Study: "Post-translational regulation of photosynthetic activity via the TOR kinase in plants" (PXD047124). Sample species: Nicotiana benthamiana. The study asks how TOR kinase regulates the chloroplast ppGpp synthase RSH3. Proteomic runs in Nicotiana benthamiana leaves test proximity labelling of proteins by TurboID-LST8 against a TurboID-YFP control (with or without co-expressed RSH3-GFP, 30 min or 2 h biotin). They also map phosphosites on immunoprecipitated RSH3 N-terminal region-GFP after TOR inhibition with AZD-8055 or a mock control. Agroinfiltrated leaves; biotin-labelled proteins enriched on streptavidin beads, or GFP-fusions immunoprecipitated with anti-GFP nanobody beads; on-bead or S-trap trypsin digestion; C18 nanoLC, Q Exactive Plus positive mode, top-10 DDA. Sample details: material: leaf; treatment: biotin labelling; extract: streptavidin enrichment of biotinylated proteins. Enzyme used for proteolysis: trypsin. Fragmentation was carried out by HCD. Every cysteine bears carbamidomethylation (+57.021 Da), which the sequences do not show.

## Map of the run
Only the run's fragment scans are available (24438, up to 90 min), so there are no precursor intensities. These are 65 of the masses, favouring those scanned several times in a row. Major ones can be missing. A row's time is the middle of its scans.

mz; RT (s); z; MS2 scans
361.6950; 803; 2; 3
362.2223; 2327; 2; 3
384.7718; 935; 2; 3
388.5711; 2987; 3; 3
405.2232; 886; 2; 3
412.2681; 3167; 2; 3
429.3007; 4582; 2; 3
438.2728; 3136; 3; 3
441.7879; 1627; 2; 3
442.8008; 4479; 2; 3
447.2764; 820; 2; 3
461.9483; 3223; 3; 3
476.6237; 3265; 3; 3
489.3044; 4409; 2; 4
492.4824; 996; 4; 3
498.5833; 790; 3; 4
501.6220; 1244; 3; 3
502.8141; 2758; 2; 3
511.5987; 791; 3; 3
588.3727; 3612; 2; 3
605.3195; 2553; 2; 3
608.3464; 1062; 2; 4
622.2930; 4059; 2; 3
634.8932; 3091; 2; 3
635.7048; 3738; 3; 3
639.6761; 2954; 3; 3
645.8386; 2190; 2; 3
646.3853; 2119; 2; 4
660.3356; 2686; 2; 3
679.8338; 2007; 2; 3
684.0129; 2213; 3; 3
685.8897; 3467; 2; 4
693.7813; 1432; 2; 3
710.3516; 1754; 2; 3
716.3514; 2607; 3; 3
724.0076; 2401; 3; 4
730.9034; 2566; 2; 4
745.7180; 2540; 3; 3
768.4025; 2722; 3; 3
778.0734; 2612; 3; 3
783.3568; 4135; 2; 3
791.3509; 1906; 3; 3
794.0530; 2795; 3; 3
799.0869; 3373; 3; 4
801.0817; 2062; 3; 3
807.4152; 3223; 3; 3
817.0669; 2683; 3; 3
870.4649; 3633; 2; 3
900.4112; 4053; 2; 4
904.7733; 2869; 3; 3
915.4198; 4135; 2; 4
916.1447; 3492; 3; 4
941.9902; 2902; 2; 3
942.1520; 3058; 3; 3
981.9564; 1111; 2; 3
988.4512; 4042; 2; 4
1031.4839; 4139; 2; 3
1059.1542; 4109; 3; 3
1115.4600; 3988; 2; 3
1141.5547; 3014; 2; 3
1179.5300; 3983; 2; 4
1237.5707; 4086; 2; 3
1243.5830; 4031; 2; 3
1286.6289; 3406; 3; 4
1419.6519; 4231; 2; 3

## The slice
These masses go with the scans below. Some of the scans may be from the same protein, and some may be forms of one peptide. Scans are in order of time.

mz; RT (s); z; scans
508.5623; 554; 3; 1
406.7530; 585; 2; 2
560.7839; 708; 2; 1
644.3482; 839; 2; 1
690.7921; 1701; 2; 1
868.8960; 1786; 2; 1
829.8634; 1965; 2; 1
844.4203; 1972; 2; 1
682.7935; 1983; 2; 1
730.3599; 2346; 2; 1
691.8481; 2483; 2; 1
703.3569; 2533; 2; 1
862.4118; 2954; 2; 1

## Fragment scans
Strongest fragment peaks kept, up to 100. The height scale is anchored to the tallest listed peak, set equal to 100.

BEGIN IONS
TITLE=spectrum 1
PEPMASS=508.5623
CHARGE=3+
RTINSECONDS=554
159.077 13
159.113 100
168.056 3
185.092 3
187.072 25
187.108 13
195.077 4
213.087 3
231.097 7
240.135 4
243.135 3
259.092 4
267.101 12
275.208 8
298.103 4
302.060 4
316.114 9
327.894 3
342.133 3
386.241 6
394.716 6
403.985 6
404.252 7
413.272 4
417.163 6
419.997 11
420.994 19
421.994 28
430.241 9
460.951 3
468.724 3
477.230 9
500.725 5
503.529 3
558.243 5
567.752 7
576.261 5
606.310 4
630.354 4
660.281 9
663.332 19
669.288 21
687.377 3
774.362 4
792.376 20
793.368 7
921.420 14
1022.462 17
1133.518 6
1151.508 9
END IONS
Peptide candidates:
1. SVGEETEEGSDEKK	0.99
Ion assignments: 159.08 int(GE-CO), 159.11 a2, 187.07 int(GE), 187.11 b2, 213.09 int(ET-H2O), 231.10 int(ET), 259.09 int(EE), 275.21 y2, 298.10 int(GEE-H2O), 316.11 int(GEE), 386.24 y3-H2O, 404.25 y3, 417.16 int(GEET), 567.75 y10-NH3++, 576.26 y10++, 606.31 y5, 660.28 y12-H2O++, 663.33 y6, 669.29 y12++, 774.36 y7-H2O, 792.38 y7, 921.42 y8, 1022.46 y9, 1151.51 y10

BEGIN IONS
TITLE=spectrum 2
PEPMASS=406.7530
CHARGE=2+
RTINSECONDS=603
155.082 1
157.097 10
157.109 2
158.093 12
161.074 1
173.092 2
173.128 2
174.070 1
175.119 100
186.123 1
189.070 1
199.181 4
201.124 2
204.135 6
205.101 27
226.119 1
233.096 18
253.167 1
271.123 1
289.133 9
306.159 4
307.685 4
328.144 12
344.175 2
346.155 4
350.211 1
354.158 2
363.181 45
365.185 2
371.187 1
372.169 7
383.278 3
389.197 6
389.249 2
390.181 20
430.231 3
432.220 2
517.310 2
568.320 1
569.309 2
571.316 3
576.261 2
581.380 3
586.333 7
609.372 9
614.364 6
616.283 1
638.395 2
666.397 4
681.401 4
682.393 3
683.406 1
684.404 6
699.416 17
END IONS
Peptide candidates:
1. ILRPEGK	0.50
2. LIRPEGK	0.50
Ion assignments for the first candidate: 186.12 y2-H2O, 199.18 a2, 204.14 y2, 350.21 y6++, 383.28 b3, 430.23 y4, 568.32 y5-H2O, 569.31 y5-NH3, 581.38 a5, 586.33 y5, 609.37 b5, 666.40 b6, 681.40 y6-H2O, 682.39 y6-NH3, 699.42 y6

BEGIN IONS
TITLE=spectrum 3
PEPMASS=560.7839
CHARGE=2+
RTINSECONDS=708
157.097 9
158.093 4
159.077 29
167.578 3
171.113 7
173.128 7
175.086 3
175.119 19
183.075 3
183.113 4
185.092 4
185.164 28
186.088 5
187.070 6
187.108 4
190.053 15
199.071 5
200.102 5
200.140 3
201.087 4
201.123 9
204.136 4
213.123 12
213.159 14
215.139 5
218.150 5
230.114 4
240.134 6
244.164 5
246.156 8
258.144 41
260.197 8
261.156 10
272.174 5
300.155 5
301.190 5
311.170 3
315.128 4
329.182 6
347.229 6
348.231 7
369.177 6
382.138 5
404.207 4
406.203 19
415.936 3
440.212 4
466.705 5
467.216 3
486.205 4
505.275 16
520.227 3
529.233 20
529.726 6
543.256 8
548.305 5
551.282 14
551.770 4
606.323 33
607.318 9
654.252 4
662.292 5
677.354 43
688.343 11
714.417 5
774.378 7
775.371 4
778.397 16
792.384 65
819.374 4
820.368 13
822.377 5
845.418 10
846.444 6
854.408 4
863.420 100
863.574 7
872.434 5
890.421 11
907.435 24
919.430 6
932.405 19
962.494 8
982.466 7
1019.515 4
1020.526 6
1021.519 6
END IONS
Peptide candidates:
1. TGVADATVGSSR	0.99
Ion assignments: 157.10 int(GV), 158.09 y1-NH3, 159.08 b2, 171.11 int(VA), 173.13 int(TV-CO), 175.12 y1, 183.11 int(TV-H2O), 187.07 int(AD), 201.12 int(TV), 240.13 b3-H2O, 258.14 b3, 311.17 b4-H2O, 329.18 b4, 406.20 y4, 505.28 y5, 606.32 y6, 677.35 y7, 774.38 y8-H2O, 792.38 y8, 845.42 y9-H2O, 863.42 y9, 962.49 y10, 1019.52 y11

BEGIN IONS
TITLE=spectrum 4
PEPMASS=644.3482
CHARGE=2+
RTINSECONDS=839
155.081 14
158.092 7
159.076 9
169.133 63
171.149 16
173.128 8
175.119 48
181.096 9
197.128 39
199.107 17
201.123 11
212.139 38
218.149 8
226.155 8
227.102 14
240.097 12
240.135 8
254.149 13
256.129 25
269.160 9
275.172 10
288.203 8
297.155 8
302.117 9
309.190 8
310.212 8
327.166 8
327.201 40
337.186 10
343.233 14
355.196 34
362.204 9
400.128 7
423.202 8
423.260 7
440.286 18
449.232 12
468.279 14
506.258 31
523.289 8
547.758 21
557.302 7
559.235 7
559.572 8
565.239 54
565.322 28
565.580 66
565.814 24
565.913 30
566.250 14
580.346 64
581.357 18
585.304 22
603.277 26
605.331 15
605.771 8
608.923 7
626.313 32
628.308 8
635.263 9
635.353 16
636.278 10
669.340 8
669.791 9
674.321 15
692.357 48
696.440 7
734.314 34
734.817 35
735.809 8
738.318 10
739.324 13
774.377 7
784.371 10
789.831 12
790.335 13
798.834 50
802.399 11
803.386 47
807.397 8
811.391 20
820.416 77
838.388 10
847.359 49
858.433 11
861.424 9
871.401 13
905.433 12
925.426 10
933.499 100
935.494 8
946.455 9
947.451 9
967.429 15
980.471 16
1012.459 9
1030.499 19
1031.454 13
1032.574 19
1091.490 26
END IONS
Peptide candidates:
1. TGPVIQSVGSSQK	0.99
Ion assignments: 159.08 b2, 254.15 int(GPV), 256.13 b3, 275.17 y2, 310.21 int(PVI), 327.20 a4, 337.19 b4-H2O, 355.20 b4, 362.20 y3, 440.29 a5, 449.23 y4, 468.28 b5, 506.26 y5, 565.32 y11++, 585.30 y12-NH3++, 605.33 y6, 635.35 prec-H2O++, 692.36 y7, 802.40 y8-H2O, 803.39 y8-NH3, 820.42 y8, 933.50 y9, 1032.57 y10

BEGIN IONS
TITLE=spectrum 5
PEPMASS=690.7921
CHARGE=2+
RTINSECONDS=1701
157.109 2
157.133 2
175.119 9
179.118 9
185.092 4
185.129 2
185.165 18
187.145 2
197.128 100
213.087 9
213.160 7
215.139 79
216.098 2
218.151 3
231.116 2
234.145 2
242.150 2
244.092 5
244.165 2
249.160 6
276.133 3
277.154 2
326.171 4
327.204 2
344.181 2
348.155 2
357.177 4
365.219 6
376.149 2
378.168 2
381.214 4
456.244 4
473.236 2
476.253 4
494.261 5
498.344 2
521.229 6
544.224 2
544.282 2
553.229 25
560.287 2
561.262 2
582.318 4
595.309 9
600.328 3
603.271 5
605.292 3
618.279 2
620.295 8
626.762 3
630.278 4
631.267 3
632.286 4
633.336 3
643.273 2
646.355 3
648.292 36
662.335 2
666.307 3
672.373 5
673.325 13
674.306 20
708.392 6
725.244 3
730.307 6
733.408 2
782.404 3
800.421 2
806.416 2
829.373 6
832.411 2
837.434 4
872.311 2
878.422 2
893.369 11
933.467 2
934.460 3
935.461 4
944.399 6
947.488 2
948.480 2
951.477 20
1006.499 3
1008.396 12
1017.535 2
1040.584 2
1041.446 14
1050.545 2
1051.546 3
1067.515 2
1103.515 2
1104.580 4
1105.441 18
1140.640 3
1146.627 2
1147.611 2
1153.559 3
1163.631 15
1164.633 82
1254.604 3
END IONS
Peptide candidates:
1. GAFPDYSM(ox)DFSK	0.90
Ion assignments: 234.15 y2, 276.13 b3, 381.21 y3, 521.23 y9-CH4SO++, 544.22 y9-H2O++, 553.23 y9++, 626.76 y10++, 643.27 y5, 666.31 y6-CH4SO, 730.31 y6, 829.37 y7-CH4SO, 893.37 y7, 944.40 y8-CH4SO, 1008.40 y8, 1041.45 y9-CH4SO, 1105.44 y9

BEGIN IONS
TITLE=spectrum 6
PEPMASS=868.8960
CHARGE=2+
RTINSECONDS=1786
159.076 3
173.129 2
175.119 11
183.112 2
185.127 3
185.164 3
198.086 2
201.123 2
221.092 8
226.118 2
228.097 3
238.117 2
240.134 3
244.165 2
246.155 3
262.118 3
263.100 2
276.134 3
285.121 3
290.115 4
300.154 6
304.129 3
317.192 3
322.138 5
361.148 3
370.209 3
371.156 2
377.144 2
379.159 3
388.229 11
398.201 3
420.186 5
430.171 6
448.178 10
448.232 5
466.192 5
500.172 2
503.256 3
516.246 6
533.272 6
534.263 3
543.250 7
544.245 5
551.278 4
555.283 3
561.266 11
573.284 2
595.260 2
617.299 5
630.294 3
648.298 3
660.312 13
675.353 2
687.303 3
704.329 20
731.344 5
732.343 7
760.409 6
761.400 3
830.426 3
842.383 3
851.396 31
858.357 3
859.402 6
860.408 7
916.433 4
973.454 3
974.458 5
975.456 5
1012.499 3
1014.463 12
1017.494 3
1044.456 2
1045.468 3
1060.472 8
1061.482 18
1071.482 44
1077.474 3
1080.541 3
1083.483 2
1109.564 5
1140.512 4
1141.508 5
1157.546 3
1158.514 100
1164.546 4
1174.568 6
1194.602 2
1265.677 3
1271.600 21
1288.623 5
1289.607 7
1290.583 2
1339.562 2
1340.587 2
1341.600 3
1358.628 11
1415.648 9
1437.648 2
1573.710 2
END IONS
Peptide candidates: none found

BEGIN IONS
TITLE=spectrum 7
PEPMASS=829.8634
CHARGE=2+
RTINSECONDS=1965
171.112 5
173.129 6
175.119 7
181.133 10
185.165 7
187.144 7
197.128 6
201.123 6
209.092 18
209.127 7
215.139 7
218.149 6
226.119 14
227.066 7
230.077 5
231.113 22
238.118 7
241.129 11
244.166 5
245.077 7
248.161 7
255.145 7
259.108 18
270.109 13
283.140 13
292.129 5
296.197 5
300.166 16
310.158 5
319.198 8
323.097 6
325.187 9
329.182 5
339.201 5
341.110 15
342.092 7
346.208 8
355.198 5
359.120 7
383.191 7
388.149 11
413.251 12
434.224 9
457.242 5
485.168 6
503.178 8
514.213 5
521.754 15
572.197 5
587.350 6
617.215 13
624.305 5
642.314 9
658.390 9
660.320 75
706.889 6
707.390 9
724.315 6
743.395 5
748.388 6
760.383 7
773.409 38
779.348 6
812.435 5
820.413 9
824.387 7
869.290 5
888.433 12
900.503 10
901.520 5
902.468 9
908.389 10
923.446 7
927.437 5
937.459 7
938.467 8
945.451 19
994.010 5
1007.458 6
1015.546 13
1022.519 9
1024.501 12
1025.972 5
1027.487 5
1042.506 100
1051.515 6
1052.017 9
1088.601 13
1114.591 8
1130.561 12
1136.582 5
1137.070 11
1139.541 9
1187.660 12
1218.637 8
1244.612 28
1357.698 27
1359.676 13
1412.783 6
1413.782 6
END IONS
Peptide candidates:
1. (pyro)-QFEDNPGDLPEDATK	0.99
Ion assignments: 231.11 a2, 248.16 y2, 259.11 b2, 270.11 int(PGD), 319.20 y3, 341.11 int(EDN-H2O), 359.12 int(EDN), 383.19 int(PGDL), 388.15 b3, 434.22 y4, 485.17 b4-H2O, 503.18 b4, 514.21 int(PEDAT), 521.75 y10++, 617.22 b5, 642.31 y6-H2O, 660.32 y6, 773.41 y7, 869.29 b8-NH3, 888.43 y8, 927.44 y9-H2O, 945.45 y9, 1024.50 y10-H2O, 1042.51 y10

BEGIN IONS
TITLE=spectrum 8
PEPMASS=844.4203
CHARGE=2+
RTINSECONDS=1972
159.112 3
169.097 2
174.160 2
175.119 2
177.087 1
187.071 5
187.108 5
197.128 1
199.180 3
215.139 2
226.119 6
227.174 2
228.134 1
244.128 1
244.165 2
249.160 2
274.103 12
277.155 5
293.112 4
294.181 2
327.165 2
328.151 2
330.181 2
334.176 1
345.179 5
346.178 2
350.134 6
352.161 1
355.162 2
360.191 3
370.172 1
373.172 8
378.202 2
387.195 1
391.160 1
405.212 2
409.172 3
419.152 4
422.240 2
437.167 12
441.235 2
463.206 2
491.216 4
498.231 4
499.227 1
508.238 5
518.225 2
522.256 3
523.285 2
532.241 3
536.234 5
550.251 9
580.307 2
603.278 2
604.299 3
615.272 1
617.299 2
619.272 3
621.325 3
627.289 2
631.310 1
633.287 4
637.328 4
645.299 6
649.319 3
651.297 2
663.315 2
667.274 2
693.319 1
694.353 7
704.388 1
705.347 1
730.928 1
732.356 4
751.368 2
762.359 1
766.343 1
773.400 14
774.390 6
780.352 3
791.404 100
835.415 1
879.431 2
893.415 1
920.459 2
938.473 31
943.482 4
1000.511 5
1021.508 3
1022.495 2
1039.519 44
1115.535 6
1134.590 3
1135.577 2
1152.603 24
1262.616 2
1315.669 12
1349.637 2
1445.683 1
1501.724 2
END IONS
Peptide candidates:
1. VSGEYLTFPGGGTQFK	0.99
Ion assignments: 159.11 a2, 169.10 b2-H2O, 187.07 int(GE), 187.11 b2, 197.13 int(LT-H2O), 215.14 int(LT), 226.12 b3-H2O, 244.13 b3, 274.10 int(SGE), 277.16 y2-NH3, 293.11 int(EY), 294.18 y2, 345.18 a4, 346.18 int(TFP), 350.13 int(GEY), 355.16 b4-H2O, 360.19 int(YLT-H2O), 370.17 int(PGGGT), 373.17 b4, 378.20 int(YLT), 405.21 y3-NH3, 422.24 y3, 437.17 int(SGEY), 498.23 int(PGGGTQ), 508.24 a5, 518.23 b5-H2O, 523.29 y4, 536.23 b5, 580.31 y5, 621.33 a6, 631.31 b6-H2O, 637.33 y6, 649.32 b6, 694.35 y7, 732.36 b7-H2O, 751.37 y14++, 773.40 y8-H2O, 791.40 y8, 835.42 prec-H2O++, 879.43 b8-H2O, 920.46 y9-H2O, 938.47 y9, 1021.51 y10-H2O, 1022.50 y10-NH3, 1039.52 y10, 1134.59 y11-H2O, 1135.58 y11-NH3, 1152.60 y11, 1315.67 y12, 1501.72 y14

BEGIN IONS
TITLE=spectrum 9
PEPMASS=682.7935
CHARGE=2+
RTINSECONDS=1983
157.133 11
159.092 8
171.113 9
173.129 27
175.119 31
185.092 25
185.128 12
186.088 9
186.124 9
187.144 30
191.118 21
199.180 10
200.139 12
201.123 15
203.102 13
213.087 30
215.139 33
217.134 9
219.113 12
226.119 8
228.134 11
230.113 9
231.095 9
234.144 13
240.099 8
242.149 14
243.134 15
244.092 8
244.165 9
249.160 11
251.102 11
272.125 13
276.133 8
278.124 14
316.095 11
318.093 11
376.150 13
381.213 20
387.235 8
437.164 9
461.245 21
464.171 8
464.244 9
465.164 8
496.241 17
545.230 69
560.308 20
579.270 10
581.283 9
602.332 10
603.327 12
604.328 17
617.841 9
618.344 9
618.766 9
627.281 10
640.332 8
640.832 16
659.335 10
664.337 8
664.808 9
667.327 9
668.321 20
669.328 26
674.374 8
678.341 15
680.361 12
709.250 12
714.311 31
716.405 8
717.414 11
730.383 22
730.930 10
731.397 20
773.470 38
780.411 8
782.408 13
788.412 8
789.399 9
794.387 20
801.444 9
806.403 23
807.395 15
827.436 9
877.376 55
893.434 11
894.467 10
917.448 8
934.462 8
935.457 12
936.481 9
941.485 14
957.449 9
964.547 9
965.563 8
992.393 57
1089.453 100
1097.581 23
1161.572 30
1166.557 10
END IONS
Relative to scan 5, this peptide measures about 16.00 Da lighter. Recurring here: scan 5's b3, y2 and y3. Moved by the same mass: scan 5's y5 to 627.28, y6 to 714.31, y7 to 877.38, y8 to 992.39, y9 to 1089.45.
Peptide candidates:
1. GAFPDYSMDFSK	0.99
Ion assignments: 234.14 y2, 276.13 b3, 376.15 int(PDY), 381.21 y3, 496.24 y4, 545.23 y9++, 618.77 y10++, 627.28 y5, 709.25 int(PDYSMD), 714.31 y6, 877.38 y7, 992.39 y8, 1089.45 y9

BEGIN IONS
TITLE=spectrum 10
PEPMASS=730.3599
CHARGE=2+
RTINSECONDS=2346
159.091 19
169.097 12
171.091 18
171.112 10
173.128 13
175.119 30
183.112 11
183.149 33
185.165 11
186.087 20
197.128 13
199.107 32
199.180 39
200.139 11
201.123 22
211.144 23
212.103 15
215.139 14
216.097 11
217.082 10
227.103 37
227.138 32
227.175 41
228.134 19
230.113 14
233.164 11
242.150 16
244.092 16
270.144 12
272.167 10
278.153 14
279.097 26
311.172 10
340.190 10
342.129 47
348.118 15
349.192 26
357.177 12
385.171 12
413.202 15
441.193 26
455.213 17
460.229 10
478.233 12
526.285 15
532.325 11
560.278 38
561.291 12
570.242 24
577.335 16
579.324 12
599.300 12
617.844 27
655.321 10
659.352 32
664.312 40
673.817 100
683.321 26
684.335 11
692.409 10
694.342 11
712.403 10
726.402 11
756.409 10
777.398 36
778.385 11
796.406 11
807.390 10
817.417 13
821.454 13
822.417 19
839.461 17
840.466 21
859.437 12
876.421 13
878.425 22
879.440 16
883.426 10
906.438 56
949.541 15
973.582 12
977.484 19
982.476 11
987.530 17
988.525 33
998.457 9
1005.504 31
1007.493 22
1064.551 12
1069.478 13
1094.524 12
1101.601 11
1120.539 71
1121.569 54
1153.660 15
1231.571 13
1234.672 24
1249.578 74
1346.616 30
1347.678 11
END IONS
Peptide candidates:
1. LPEDVEIWEAMK	0.99
Ion assignments: 159.09 imm(W), 183.15 a2, 211.14 b2, 278.15 y2, 340.19 b3, 342.13 int(PED), 349.19 y3, 455.21 b4, 478.23 y4, 570.24 int(PEDVE), 664.31 y5, 673.82 y11++, 683.32 b6, 777.40 y6, 796.41 b7, 906.44 y7, 982.48 b8, 1005.50 y8, 1120.54 y9, 1231.57 y10-H2O, 1249.58 y10, 1346.62 y11

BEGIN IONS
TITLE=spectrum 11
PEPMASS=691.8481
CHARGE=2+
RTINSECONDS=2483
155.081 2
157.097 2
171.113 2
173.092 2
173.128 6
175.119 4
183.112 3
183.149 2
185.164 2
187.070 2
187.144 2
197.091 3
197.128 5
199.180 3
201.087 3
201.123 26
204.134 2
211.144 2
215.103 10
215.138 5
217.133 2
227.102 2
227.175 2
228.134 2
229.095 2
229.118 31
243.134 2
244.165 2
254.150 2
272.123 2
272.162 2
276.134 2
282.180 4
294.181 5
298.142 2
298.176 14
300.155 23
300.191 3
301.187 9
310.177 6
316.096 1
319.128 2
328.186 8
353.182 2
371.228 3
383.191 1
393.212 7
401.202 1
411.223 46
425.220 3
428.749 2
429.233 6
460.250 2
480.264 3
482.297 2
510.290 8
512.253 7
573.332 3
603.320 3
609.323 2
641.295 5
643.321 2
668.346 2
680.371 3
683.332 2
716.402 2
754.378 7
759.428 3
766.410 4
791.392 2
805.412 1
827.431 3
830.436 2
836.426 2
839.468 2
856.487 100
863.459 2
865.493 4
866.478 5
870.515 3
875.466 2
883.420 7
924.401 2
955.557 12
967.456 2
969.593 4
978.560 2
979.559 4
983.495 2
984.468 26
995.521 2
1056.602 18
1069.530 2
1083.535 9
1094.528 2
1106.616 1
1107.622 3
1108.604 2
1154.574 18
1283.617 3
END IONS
Peptide candidates:
1. VEAVTELESMFK	0.99
Ion assignments: 201.12 a2, 229.12 b2, 272.16 a3, 294.18 y2, 300.16 b3, 401.20 int(EAVT), 425.22 y3, 512.25 y4, 641.30 y5, 683.33 prec-NH3++, 754.38 y6, 883.42 y7, 984.47 y8, 1083.54 y9, 1154.57 y10, 1283.62 y11

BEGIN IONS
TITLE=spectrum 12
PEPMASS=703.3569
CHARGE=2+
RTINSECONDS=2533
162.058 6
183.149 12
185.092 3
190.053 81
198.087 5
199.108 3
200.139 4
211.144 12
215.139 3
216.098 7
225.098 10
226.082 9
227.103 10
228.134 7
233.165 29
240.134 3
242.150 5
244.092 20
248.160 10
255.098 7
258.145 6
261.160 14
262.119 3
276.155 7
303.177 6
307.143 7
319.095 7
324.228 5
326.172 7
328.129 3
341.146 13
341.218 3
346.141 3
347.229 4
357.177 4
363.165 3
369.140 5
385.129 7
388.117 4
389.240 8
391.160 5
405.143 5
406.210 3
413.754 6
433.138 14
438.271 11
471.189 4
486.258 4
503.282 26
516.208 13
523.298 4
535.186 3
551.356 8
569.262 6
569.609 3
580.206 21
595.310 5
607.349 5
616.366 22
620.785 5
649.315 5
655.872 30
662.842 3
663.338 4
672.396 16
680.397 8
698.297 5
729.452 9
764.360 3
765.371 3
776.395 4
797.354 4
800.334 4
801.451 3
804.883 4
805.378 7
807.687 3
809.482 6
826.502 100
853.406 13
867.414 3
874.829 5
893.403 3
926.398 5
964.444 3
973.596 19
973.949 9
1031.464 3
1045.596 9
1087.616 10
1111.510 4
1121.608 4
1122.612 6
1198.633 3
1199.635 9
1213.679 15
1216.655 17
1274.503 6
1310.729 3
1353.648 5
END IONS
Peptide candidates:
1. (ac)-M(ox)ENFPIINLEK	0.99
Ion assignments: 162.06 a1, 183.15 int(PI-CO), 190.05 b1, 200.14 int(IN-CO), 211.14 int(PI), 216.10 int(EN-CO), 226.08 int(EN-H2O), 228.13 int(IN), 244.09 int(EN), 255.10 b2-CH4SO, 258.15 y2-H2O, 262.12 int(NF), 276.16 y2, 319.10 b2, 324.23 int(PII), 341.22 int(IIN), 357.18 int(NLE), 369.14 b3-CH4SO, 389.24 y3, 391.16 int(ENF), 405.14 a3, 413.75 y7++, 433.14 b3, 438.27 int(PIIN), 486.26 y4-NH3, 503.28 y4, 516.21 b4-CH4SO, 551.36 int(PIINL), 580.21 b4, 616.37 y5, 680.40 int(PIINLE), 729.45 y6, 809.48 y7-NH3, 826.50 y7, 1087.62 y9, 1199.64 y10-NH3, 1216.66 y10
Likely also present: SHCIAEVEKDAIPENLPPLTADFAEDKDVCK (5+, m/z 703.14): 225.10 b2, 307.14 y2, 385.13 b3, 406.21 y3, 764.36 y6, 893.40 y7, 926.40 b8, 964.44 y8, 1111.51 y9, 1353.65 b12

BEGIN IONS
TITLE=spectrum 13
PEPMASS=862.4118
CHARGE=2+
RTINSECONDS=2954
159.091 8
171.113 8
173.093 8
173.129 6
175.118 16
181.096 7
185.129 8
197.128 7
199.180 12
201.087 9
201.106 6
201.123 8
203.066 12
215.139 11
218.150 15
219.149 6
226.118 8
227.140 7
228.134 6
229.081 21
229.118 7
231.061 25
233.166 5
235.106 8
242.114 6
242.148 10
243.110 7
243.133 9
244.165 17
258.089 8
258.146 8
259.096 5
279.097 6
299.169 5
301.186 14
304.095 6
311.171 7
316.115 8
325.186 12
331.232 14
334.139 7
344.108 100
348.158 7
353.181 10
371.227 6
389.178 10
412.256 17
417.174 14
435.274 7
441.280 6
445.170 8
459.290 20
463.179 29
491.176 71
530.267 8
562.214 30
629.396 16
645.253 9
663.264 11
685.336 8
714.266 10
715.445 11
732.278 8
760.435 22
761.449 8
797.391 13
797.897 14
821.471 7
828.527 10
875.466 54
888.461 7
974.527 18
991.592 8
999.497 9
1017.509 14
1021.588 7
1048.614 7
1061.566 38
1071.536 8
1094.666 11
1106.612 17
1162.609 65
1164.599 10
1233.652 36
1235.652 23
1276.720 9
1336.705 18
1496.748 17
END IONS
Peptide candidates:
1. (ac)-ADDFATSVDMGLQLAK	0.99
Ion assignments: 171.11 int(GL), 173.09 int(AT), 185.13 int(LA), 201.09 a2, 201.12 y2-NH3, 203.07 int(DD-CO), 218.15 y2, 229.08 b2, 231.06 int(DD), 242.15 int(LQ), 299.17 int(GLQ), 304.10 int(DMG), 316.12 a3, 331.23 y3, 334.14 int(DFA), 344.11 b3, 412.26 int(GLQL), 441.28 y4-H2O, 459.29 y4, 463.18 a4, 491.18 b4, 562.21 b5, 629.40 y6, 645.25 b6-H2O, 663.26 b6, 732.28 b7-H2O, 760.44 y7, 875.47 y8, 974.53 y9, 1061.57 y10, 1162.61 y11, 1233.65 y12

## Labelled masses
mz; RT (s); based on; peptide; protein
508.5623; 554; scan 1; SVGEETEEGSDEKK; Probable methyltransferase PMT26 (A0A1U7VTF5)
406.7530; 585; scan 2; ILRPEGK (I or L uncertain); Probable methyltransferase PMT26 (A0A1U7VTF5)
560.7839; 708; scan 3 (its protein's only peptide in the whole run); TGVADATVGSSR; Polyadenylate-binding protein-interacting protein 7 (A0A1U7WT42) (rests on one peptide)
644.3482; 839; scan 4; TGPVIQSVGSSQK; RNA polymerase II-associated protein 3 isoform X1 (A0A1U7VQT4)
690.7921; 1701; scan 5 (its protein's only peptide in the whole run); GAFPDYSM(ox)DFSK; Uncharacterized protein LOC107776325 isoform X1 (A0A1S3YI29) (rests on one peptide)
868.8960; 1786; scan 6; unknown; -
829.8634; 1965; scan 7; (pyro)-QFEDNPGDLPEDATK; Probable methyltransferase PMT26 (A0A1U7VTF5)
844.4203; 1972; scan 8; VSGEYLTFPGGGTQFK; Probable methyltransferase PMT26 (A0A1U7VTF5)
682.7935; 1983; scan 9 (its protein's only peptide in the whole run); GAFPDYSMDFSK; Uncharacterized protein LOC107776325 isoform X1 (A0A1S3YI29) (rests on one peptide)
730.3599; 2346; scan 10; LPEDVEIWEAMK; Probable methyltransferase PMT26 (A0A1U7VTF5)
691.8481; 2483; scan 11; VEAVTELESMFK; Probable methyltransferase PMT26 (A0A1U7VTF5)
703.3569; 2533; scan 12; (ac)-M(ox)ENFPIINLEK; aminocyclopropanecarboxylate oxidase (A0A1S3X0H7)
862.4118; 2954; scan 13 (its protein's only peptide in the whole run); (ac)-ADDFATSVDMGLQLAK; Uncharacterized protein LOC104215964 isoform X1 (A0A1U7VCX4) (rests on one peptide)

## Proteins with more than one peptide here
- Scans 1, 2, 7, 8, 10 and 11: 6 peptides of Probable methyltransferase PMT26 (LOC104221745, A0A1U7VTF5, Nicotiana sylvestris). These scans cover residues 94-108, 180-193, 363-378, 509-520, 745-751 and 758-769 of its 807 residues.